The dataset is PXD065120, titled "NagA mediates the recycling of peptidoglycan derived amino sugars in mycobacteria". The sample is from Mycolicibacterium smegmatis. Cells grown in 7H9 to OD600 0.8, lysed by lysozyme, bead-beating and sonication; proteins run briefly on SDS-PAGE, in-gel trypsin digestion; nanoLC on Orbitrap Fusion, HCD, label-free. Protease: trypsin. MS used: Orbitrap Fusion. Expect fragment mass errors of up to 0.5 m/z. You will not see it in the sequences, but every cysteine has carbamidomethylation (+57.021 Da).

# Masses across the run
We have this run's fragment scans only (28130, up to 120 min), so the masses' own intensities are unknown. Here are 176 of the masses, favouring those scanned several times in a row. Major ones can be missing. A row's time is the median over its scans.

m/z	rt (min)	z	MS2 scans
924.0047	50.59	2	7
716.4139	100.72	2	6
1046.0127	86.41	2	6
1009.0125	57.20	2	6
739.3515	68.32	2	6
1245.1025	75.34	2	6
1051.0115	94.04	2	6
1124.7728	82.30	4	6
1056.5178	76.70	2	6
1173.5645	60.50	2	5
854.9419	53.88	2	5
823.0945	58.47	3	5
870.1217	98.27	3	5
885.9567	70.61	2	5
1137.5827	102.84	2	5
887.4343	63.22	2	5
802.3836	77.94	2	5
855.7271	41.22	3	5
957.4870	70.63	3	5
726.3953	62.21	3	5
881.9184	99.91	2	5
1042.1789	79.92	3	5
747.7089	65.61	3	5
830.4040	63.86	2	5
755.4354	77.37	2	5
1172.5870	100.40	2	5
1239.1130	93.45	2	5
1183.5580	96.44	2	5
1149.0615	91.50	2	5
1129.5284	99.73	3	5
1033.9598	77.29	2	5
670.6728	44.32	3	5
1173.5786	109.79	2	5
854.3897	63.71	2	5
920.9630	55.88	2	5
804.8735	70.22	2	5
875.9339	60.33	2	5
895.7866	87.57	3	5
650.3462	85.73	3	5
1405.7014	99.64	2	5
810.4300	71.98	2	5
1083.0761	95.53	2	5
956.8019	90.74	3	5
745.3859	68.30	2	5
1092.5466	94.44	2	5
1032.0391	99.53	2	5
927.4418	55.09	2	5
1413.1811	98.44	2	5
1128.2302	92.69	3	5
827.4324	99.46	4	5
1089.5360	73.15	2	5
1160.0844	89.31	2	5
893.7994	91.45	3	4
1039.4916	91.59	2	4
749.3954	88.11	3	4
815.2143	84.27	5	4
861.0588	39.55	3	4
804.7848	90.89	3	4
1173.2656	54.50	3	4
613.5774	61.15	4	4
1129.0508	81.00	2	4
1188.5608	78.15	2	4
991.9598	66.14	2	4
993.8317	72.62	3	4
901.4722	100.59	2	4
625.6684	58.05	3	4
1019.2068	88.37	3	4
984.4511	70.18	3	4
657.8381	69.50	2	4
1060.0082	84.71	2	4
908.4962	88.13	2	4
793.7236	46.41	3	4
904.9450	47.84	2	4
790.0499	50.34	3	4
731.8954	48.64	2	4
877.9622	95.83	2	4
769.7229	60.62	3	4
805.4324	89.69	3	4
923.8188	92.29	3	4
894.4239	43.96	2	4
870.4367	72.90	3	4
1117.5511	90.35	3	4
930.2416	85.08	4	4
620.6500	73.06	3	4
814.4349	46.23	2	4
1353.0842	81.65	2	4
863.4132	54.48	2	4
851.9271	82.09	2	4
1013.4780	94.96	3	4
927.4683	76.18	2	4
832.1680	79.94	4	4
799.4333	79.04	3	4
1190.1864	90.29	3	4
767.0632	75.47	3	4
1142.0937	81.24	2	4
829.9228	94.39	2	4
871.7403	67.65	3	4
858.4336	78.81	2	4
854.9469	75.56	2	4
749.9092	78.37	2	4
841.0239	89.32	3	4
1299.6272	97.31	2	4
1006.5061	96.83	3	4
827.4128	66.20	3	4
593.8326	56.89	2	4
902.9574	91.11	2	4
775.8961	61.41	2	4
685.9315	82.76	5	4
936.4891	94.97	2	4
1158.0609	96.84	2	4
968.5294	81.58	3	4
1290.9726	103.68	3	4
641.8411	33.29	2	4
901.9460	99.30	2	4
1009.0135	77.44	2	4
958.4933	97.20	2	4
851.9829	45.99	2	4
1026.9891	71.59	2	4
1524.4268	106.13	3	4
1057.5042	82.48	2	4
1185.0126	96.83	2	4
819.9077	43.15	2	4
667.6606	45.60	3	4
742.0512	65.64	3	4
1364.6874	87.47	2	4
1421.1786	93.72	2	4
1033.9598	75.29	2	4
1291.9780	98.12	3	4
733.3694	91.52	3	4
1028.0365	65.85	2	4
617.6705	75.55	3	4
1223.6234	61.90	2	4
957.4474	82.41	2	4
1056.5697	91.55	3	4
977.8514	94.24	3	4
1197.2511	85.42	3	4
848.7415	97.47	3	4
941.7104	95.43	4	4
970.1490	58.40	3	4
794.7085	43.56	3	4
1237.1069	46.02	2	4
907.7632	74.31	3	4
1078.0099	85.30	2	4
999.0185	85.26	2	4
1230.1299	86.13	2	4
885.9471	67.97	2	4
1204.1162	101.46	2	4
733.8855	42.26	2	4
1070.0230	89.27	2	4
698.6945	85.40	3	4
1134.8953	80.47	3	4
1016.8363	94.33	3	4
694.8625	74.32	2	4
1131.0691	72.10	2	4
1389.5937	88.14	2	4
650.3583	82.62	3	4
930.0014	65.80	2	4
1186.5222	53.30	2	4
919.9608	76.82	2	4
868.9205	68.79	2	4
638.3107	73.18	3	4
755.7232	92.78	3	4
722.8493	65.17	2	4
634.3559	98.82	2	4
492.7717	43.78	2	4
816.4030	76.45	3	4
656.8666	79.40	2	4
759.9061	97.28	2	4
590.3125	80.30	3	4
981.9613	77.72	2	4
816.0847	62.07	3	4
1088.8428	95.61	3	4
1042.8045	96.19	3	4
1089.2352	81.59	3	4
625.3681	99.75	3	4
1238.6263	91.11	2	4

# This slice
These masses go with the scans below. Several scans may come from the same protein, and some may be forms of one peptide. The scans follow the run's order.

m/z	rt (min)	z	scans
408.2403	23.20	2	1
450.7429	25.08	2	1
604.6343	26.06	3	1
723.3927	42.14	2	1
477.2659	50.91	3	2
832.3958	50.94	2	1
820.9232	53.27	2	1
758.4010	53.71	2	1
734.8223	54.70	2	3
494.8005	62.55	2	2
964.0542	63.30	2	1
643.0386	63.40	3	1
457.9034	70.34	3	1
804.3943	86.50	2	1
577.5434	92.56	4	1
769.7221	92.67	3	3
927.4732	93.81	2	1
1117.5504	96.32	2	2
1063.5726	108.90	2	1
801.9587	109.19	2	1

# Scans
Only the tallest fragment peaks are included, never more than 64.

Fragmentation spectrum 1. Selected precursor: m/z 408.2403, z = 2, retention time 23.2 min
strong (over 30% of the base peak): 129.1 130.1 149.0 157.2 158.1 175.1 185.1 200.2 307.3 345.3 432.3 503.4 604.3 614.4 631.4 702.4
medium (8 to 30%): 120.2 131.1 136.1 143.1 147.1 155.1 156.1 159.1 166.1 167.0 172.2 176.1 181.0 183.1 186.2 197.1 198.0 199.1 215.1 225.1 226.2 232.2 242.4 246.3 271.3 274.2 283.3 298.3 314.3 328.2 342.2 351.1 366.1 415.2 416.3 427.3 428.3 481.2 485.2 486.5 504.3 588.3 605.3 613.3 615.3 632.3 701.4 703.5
Peptide: LAQASGLR, probability 0.98
Assignments: a2 or y1-H2O (157.2), y1 (175.1), b2 (185.1), y2-NH3 (271.3), y3 (345.3), y4 (432.3), y5 (503.4), y5+i (504.3), y6 (631.4), y6+i (632.3), y7 (702.4), y7+i (703.5)

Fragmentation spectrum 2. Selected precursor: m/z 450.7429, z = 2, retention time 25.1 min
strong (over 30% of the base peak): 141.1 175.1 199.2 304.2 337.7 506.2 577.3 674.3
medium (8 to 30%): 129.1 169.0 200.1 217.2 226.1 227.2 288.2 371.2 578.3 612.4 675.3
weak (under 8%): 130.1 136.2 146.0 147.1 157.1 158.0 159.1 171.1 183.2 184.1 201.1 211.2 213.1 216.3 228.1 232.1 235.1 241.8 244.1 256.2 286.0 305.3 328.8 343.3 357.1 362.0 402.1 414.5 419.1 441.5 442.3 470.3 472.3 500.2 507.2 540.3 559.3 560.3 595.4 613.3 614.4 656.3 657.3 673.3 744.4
Peptide: LLPASDER, probability 0.99
Assignments: y1-H2O (157.1), y1 (175.1), a2 (199.2), b2 (227.2), y2 (304.2), y6²⁺ (337.7), y3-NH3 (402.1), y4 (506.2), y4+i (507.2), y5-H2O (559.3), y5 (577.3), y5+i (578.3), y6-H2O (656.3), y6-NH3 (657.3), y6 (674.3), y6+i (675.3)

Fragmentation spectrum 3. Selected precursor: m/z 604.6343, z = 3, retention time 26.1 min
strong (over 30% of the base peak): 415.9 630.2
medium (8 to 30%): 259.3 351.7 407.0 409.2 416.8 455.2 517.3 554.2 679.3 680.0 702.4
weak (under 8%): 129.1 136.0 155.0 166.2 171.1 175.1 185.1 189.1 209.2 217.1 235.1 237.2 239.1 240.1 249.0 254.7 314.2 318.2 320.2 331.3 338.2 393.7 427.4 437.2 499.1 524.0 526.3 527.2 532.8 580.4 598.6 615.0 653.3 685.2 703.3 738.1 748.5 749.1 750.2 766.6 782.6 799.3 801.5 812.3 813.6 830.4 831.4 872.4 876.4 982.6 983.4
Peptide: SETHVVITDPTDGERR, probability 0.99
Assignments: y2²⁺ (166.2), y1 (175.1), a2 (189.1), b2 (217.1), y4²⁺ (259.3), b3 (318.2), y2 (331.3), y7²⁺ (415.9), b4-H2O (437.2), b4 (455.2), y4 (517.3), b5 (554.2), y10²⁺ (580.4), y11²⁺ (630.2), b6 (653.3), y12²⁺ (679.3), y7 (830.4), b9 (982.6), b9+i (983.4)

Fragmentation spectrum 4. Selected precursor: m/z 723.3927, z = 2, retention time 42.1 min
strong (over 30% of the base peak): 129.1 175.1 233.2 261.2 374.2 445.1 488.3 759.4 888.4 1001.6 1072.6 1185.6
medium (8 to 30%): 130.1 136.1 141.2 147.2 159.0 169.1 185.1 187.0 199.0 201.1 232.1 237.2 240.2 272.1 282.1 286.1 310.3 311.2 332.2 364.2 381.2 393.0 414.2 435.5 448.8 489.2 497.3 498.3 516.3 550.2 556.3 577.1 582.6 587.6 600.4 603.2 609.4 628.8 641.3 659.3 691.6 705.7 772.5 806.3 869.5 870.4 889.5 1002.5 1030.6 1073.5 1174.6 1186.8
Peptide: M[Oxidation]LIAIEGVDGAGKR, probability 0.99
Assignments: y1 (175.1), a2 (233.2), b2 (261.2), b3 (374.2), b4 or y9²⁺ (445.1), y5 (488.3), y5+i (489.2), y6 (603.2), a6 (659.3), y8 (759.4), y9-H2O (870.4), y9 (888.4), y9+i (889.5), y10 (1001.6), y10+i (1002.5), y11 (1072.6), y11+i (1073.5), y12 (1185.6), y12+i (1186.8)

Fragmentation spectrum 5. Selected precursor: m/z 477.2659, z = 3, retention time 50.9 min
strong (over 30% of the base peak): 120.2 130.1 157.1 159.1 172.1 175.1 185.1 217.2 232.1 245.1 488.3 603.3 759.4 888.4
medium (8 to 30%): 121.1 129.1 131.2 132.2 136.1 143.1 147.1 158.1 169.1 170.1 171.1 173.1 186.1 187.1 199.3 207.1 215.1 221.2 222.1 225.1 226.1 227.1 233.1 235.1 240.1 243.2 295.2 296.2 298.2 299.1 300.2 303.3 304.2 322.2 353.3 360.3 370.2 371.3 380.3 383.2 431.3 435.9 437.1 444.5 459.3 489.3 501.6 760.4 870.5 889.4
Relative to scan 4, the neutral mass is about 15.99 Da lighter. Recurring here: that scan's y1, y5, y6, y8 and y9. Shifted by that mass: that scan's b2 to 245.1.
Peptide: MLIAIEGVDGAGKR, probability 0.99
Assignments: y1-H2O (157.1), y1 (175.1), a2 (217.2), b2 (245.1), y2 (303.3), y3 (360.3), y8²⁺ (380.3), y4 (431.3), y5 (488.3), y5+i (489.3), y10²⁺ (501.6), y6 (603.3), y8 (759.4), y8+i (760.4), y9 (888.4), y9+i (889.4)

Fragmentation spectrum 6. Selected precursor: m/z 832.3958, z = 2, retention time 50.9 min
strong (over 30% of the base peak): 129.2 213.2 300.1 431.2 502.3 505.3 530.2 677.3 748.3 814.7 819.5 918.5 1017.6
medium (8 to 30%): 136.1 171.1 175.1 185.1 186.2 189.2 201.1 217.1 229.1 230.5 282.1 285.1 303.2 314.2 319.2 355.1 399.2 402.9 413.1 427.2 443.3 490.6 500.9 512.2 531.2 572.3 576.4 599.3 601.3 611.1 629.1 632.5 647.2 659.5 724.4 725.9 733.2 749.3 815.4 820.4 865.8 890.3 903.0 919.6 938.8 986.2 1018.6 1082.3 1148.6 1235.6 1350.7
Peptide: SEPDSMVVAATAGEATK, probability 0.99
Assignments: y1-H2O (129.2), a2 (189.2), b2 (217.1), b3 (314.2), y3 (319.2), y5 (505.3), y6 (576.4), b6 (647.2), y7-H2O (659.5), y7 (677.3), y15²⁺ (724.4), y8 (748.3), y8+i (749.3), y9 (819.5), y9+i (820.4), y10 (918.5), y10+i (919.6), y11 (1017.6), y11+i (1018.6), y12 (1148.6), y13 (1235.6), y14 (1350.7)

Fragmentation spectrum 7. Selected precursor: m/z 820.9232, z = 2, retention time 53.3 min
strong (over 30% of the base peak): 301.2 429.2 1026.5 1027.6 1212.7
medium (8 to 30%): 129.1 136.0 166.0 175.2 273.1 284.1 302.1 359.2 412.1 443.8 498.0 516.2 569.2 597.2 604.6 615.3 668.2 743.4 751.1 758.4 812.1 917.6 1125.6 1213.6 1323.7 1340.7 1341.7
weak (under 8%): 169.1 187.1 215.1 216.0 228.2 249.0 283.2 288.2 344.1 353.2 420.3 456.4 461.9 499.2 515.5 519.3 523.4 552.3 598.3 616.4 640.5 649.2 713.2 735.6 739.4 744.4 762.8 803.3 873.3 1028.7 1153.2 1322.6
Peptide: YHQSVPADLAAEALR, probability 0.99
Assignments: y1 (175.2), a2 (273.1), b2-H2O (283.2), b2-NH3 (284.1), y2 (288.2), b2 (301.2), y3 (359.2), b3-NH3 (412.1), b3 (429.2), y9-H2O²⁺ (456.4), b4 (516.2), b5-H2O (597.2), b5 (615.3), y14²⁺ (739.4), y7 (743.4), y7+i (744.4), parent-H2O²⁺ (812.1), y10 (1026.5), y10+i (1027.6), y11 (1125.6), y12 (1212.7), y12+i (1213.6), y13-NH3 (1323.7), y13 (1340.7), y13+i (1341.7)

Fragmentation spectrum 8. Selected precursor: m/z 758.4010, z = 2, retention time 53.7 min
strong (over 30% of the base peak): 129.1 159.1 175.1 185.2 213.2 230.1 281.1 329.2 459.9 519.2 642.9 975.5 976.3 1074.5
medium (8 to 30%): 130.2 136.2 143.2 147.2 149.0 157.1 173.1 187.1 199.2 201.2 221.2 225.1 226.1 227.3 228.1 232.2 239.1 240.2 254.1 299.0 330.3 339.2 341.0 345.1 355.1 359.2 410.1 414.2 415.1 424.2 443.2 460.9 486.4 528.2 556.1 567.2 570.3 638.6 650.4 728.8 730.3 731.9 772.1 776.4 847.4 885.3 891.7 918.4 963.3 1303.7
Peptide: LVTQVGAAAADCLAR, probability 0.99
Assignments: y1-H2O (157.1), y1 (175.1), a2 (185.2), b2 (213.2), y2-H2O (228.1), y3 (359.2), a4 (414.2), b4-H2O or y8²⁺ (424.2), y9²⁺ (459.9), y4 (519.2), a6 (570.3), y7 (776.4), y8 (847.4), y9 (918.4), y10 (975.5), y11 (1074.5), y13 (1303.7)

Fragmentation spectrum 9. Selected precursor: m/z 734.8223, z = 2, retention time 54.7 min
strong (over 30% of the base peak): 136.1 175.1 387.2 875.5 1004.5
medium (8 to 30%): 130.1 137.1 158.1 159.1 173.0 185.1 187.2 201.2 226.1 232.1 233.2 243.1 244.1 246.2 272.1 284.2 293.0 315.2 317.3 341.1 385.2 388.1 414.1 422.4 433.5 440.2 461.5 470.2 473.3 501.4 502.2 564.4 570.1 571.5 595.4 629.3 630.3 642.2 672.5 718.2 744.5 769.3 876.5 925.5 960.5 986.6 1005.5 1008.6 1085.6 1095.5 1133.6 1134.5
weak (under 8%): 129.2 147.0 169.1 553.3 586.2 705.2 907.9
Peptide: GDYEEMDQLAAAR, probability 0.99
Assignments: immonium Y (136.1), y1-NH3 (158.1), b2 (173.0), y1 (175.1), y2 (246.2), y6²⁺ (315.2), y3 (317.3), y5 (501.4), y6 (629.3), y6+i (630.3), y7 (744.5), y8 (875.5), y8+i (876.5), y9 (1004.5), y9+i (1005.5), y10 (1133.6)

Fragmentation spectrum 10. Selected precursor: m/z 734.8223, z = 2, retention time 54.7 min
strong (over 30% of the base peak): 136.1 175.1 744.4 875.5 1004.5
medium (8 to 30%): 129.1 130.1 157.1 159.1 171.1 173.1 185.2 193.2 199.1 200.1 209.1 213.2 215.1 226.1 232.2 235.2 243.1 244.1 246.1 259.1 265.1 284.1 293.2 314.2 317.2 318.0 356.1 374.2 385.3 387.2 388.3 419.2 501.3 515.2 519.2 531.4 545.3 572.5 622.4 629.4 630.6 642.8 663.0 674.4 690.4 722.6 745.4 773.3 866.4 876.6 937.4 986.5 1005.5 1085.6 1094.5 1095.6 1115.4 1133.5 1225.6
The same precursor as scan 9 and at about the same time. Shared peaks include scan 9's y2, y3, y5, y6, y7, y8, y9 and y10.
Peptide: GDYEEMDQLAAAR, probability 0.99
Assignments: immonium Y (136.1), y1-H2O (157.1), b2 (173.1), y1 (175.1), y2 (246.1), y3 (317.2), y4 (388.3), y5 (501.3), y6 (629.4), y6+i (630.6), y7 (744.4), y7+i (745.4), y8 (875.5), y8+i (876.6), y9-H2O (986.5), y9 (1004.5), y9+i (1005.5), y10 (1133.5)

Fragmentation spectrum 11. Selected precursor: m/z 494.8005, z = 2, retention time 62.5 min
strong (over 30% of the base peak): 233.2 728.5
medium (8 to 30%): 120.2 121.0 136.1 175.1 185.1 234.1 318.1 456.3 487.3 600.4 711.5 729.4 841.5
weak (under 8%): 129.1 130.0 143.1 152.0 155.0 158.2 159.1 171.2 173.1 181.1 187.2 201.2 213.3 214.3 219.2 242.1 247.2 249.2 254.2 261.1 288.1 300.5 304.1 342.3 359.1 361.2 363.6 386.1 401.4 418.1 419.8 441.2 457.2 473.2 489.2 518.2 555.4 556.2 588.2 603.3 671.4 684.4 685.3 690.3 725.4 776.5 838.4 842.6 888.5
Peptide: FLGALQAIR, probability 0.99
Assignments: y1 (175.1), a2 (233.2), b2 (261.1), y2 (288.1), b3 (318.1), y3 (359.1), y4 (487.3), y5 (600.4), y6 (671.4), b7-NH3 (684.4), b7-NH3+i (685.3), y7 (728.5), y7+i (729.4), y8 (841.5), y8+i (842.6)

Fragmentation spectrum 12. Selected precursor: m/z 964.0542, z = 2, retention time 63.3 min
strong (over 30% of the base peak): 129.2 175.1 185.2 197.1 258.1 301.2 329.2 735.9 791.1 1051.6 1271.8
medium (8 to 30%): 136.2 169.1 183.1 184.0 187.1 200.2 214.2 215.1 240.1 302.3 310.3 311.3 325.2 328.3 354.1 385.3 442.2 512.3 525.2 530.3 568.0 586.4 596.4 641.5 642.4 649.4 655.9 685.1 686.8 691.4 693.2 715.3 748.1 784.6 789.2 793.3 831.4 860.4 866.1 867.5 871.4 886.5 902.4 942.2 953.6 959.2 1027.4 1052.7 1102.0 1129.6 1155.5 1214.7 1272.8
Peptide: STSAPVIGYSPIIAGKPLR, probability 0.99
Assignments: immonium Y (136.2), y1 (175.1), b3-H2O (258.1), b4-H2O (329.2), y3 (385.3), b6-H2O (525.2), y6 (641.5), y13²⁺ (693.2), y15²⁺ (791.1), y8 (867.5), y10 (1051.6), y10+i (1052.7), y11 (1214.7), y12 (1271.8), y12+i (1272.8)

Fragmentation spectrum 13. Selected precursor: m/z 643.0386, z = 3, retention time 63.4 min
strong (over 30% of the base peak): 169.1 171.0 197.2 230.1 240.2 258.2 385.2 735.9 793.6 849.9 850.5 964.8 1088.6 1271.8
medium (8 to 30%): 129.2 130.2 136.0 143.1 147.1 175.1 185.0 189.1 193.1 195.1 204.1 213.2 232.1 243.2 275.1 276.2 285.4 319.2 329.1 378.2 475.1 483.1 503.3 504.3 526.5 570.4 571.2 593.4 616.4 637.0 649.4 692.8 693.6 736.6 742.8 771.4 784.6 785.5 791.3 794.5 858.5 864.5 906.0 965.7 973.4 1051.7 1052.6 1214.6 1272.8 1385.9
The same neutral mass as scan 12, in a different charge state and at about the same time. Shared peaks include that scan's y1, y3, y10, y11, y12, y13²⁺ and y15²⁺.
Peptide: STSAPVIGYSPIIAGKPLR, probability 0.99
Assignments: immonium Y (136.0), y1 (175.1), b2 (189.1), b3-H2O (258.2), b3 (276.2), y3 (385.2), y9²⁺ (483.1), y10²⁺ (526.5), y5 (570.4), y13²⁺ (692.8), y7-H2O (736.6), y14²⁺ (742.8), y15²⁺ (791.3), b9-H2O (858.5), y9 (964.8), y9+i (965.7), y10 (1051.7), y11 (1214.6), y12 (1271.8), y12+i (1272.8)

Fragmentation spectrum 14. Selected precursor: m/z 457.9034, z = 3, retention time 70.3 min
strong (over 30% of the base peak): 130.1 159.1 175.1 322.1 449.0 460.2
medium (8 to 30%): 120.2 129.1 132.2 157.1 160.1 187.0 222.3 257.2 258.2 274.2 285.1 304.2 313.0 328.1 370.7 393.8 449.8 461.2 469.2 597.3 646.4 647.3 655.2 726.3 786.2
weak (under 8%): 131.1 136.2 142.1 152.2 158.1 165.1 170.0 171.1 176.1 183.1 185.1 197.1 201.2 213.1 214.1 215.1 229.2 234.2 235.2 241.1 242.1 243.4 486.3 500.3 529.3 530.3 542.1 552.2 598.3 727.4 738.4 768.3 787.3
Peptide: AIHFQEWWVR, probability 0.99
Assignments: immonium F (120.2), y1-H2O or a2 (157.1), immonium W (159.1), y1 (175.1), b2 (185.1), y2-NH3 (257.2), y2 (274.2), b3-H2O (304.2), b3 (322.1), y3 (460.2), y3+i (461.2), b4 (469.2), b5 (597.3), b5+i (598.3), y4 (646.4), b6 (726.3), b6+i (727.4)

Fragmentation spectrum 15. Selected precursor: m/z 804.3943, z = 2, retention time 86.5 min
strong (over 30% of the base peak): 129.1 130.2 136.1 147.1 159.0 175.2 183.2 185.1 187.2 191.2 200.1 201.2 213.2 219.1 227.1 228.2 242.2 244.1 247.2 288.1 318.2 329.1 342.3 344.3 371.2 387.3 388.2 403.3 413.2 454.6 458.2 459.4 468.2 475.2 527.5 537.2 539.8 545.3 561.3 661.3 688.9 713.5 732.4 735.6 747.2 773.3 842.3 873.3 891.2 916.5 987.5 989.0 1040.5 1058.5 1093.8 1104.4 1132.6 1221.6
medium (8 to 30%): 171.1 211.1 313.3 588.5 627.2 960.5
Peptide: TGEVYAALAAADWGGR, probability 0.99
Assignments: immonium Y (136.1), y1 (175.2), b3 (288.1), b4 (387.3), y4 (475.2), y6 (661.3), y7 (732.4), y9 (916.5), y10 (987.5), y11 (1058.5), y12 (1221.6)

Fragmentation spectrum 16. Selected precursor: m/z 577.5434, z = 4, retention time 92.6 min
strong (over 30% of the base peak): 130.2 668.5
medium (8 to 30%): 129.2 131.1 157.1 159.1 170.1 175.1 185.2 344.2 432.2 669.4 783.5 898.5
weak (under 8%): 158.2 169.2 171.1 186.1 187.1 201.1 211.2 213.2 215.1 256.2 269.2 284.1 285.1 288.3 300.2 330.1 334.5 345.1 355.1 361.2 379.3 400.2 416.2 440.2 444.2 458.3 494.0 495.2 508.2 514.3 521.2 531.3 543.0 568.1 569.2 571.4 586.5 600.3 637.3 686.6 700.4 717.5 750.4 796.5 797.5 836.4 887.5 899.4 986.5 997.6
Peptide: LHQGVDGEVVTWVHELEFGR, probability 0.90
Assignments: y1-H2O (157.1), immonium W (159.1), y1 (175.1), y2-NH3 (215.1), y4 (508.2), y10²⁺ (637.3), y6 (750.4), b8 (836.4), y7 (887.5), y8 (986.5)

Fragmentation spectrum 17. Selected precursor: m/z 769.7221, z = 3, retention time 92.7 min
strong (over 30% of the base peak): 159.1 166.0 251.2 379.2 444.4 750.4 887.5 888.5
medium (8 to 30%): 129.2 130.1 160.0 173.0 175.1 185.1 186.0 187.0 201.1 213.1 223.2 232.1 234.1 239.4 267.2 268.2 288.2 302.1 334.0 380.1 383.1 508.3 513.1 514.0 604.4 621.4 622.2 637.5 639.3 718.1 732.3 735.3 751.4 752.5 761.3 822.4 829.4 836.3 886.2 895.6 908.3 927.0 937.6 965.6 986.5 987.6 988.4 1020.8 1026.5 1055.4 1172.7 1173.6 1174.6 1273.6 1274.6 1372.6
Same neutral mass as scan 16, at another charge and at about the same time. The peaks in common include that scan's b8, y1, y4, y6, y7, y8 and y10²⁺.
Peptide: LHQGVDGEVVTWVHELEFGR, probability 0.99
Assignments: immonium W (159.1), y1 (175.1), a2 (223.2), y2 (232.1), b2 (251.2), y3 or b3 (379.2), y7²⁺ (444.4), y4 (508.3), y5 (621.4), y10²⁺ (637.5), y19³⁺ or y6-H2O (732.3), y6 (750.4), y6+i (751.4), y14²⁺ (829.4), b8 (836.3), y7 (887.5), y7+i (888.5), y8 (986.5), y8+i (987.6), y9 (1172.7), y10 (1273.6), y10+i (1274.6), y11 (1372.6)

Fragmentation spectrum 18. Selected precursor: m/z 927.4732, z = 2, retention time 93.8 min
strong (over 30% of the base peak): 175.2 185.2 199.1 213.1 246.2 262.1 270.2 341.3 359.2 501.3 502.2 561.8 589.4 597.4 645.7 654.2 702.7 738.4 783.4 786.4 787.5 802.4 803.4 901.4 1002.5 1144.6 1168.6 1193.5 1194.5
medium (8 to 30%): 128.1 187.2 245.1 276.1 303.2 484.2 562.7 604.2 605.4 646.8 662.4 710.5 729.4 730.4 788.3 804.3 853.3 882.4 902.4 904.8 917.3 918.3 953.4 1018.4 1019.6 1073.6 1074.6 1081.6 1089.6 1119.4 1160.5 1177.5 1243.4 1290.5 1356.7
Peptide: VIGVESTSQAVGEFFGAR, probability 0.99
Assignments: y1 (175.2), a2 (185.2), b2 (213.1), y2 (246.2), b3 (270.2), y3 (303.2), a4 (341.3), y5 (597.4), y7 (783.4), y8 (882.4), b9 (901.4), parent-H2O²⁺ (918.3), y9 (953.4), y10 (1081.6), y11 (1168.6), y13 (1356.7)

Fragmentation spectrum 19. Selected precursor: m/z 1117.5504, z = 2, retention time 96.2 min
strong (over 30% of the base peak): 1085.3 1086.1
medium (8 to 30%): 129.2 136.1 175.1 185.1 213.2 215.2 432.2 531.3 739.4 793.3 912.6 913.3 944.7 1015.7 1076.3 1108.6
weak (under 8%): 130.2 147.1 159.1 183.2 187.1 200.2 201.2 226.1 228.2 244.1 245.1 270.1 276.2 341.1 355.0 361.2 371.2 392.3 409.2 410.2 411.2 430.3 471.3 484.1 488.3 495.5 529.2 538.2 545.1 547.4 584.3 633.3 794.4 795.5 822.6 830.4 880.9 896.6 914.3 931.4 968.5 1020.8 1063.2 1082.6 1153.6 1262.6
Peptide: TGGDDVGGVGIFEVTPDATGLTR, probability 0.90
Assignments: b2 (159.1), y1 (175.1), y2 (276.2), y3-H2O (371.2), b6 (545.1), y5 (547.4), b7-H2O (584.3), y14²⁺ (739.4), y8 (830.4), y9-H2O (913.3), y9-H2O+i (914.3), y9 (931.4), parent-H2O²⁺ (1108.6)

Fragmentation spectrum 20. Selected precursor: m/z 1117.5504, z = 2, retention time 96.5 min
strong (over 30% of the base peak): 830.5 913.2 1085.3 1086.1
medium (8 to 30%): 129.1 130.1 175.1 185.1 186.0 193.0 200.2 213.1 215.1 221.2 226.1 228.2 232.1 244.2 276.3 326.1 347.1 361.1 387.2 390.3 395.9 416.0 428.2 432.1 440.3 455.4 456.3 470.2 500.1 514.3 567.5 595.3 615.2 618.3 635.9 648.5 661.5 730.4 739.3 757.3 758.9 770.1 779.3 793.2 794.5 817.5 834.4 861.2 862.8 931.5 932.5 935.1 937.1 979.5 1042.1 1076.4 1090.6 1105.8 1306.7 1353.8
Same precursor as scan 19 and at about the same time. Recurring here: scan 19's y1, y2, y8 and y9.
Peptide: TGGDDVGGVGIFEVTPDATGLTR, probability 0.90
Assignments: y1 (175.1), y2 (276.3), b5-H2O or y4-H2O (428.2), y6 (618.3), a9 (730.4), y8 (830.5), y9 (931.5), y9+i (932.5), y12 (1306.7)

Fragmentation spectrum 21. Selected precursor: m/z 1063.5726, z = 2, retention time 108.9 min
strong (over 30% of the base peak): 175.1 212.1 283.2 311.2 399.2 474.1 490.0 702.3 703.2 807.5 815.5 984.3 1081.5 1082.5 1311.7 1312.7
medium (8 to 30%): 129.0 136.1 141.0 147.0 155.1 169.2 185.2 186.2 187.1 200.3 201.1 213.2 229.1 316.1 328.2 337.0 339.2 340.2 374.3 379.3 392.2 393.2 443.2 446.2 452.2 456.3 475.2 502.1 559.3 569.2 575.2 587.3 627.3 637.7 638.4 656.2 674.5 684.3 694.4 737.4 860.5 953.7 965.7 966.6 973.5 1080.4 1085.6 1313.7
Peptide: PGGVYLDIPAAVLGEVIDAEK, probability 0.99
Assignments: y1-H2O (129.0), immonium Y (136.1), y1 (147.0), b2 (155.1), b3 (212.1), a4 (283.2), b4 (311.2), a5 (446.2), b5 (474.1), b5+i (475.2), a6 (559.3), b6-H2O (569.2), y5 (575.2), b6 (587.3), y6 (674.5), b7-H2O (684.3), b7 (702.3), b7+i (703.2), b8 (815.5), y8 (860.5), y9 (973.5), y13 (1311.7), y13+i (1312.7)

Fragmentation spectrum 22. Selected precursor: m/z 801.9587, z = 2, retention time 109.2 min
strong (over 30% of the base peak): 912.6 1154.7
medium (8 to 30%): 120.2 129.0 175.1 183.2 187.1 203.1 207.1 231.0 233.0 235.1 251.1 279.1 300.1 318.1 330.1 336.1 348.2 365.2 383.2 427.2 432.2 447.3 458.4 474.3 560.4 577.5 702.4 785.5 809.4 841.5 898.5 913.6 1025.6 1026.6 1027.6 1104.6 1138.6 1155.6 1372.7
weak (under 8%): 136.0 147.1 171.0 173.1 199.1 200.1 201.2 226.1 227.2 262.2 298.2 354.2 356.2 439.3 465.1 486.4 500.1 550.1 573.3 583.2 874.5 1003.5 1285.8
Peptide: TESFLLPILDSLVR, probability 0.99
Assignments: immonium F (120.2), y1 (175.1), a2 (203.1), b2 (231.0), b3-H2O (300.1), b3 (318.1), b4-H2O (447.3), b4 (465.1), y4 (474.3), b5-H2O (560.4), y6 (702.4), y8 (912.6), y8+i (913.6), y9 (1025.6), y9+i (1026.6), y10 (1138.6), y11 (1285.8), y12 (1372.7)

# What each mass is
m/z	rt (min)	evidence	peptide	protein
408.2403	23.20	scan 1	LAQASGLR	Oxalyl-CoA decarboxylase (A0QNT5)
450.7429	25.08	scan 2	LLPASDER	fbiA
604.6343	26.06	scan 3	SETHVVITDPTDGERR	fbiA
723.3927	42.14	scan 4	M[Oxidation]LIAIEGVDGAGKR	Thymidylate kinase (A0QTK1)
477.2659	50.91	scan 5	MLIAIEGVDGAGKR	Thymidylate kinase (A0QTK1)
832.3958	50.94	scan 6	SEPDSMVVAATAGEATK	GAF domain, putative (A0R0Y6)
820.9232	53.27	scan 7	YHQSVPADLAAEALR	Thymidylate kinase (A0QTK1)
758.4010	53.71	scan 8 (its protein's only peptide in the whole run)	LVTQVGAAAADCLAR	Endo-type 6-aminohexanoate oligomer hydrolase (A0R1X5) (rests on one peptide)
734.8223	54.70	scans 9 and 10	GDYEEMDQLAAAR	Oxalyl-CoA decarboxylase (A0QNT5)
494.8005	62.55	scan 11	FLGALQAIR	Oxalyl-CoA decarboxylase (A0QNT5)
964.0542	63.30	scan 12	STSAPVIGYSPIIAGKPLR	fbiA
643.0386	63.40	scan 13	STSAPVIGYSPIIAGKPLR	fbiA
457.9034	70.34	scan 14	AIHFQEWWVR	fbiA
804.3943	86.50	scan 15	TGEVYAALAAADWGGR	Thymidylate kinase (A0QTK1)
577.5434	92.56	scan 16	LHQGVDGEVVTWVHELEFGR	Thymidylate kinase (A0QTK1)
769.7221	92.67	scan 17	LHQGVDGEVVTWVHELEFGR	Thymidylate kinase (A0QTK1)
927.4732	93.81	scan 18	VIGVESTSQAVGEFFGAR	fbiA
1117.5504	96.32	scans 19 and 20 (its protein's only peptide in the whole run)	TGGDDVGGVGIFEVTPDATGLTR	Acyl-CoA dehydrogenase protein (A0QTN3) (rests on one peptide)
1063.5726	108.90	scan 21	PGGVYLDIPAAVLGEVIDAEK	Oxalyl-CoA decarboxylase (A0QNT5)
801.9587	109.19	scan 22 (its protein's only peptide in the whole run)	TESFLLPILDSLVR	DEAD/DEAH box helicase-like protein (I7F7Y5) (rests on one peptide)

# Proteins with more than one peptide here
- Scans 1, 9, 10, 11 and 21: 4 peptides of Oxalyl-CoA decarboxylase (MSMEG_0157, A0QNT5). These scans cover residues 53-60, 129-141, 172-192 and 388-396 of its 577 residues.
- Scans 2, 3, 12, 13, 14 and 18: 5 peptides of Phosphoenolpyruvate transferase (fbiA, A0QTG2). These scans cover residues 138-171, 231-249 and 258-275 of its 327 residues.
- Scans 4, 5, 7, 15, 16 and 17: 4 peptides of Thymidylate kinase (MSMEG_1873, A0QTK1). These scans cover residues 1-14, 39-53, 108-127 and 175-190 of its 210 residues.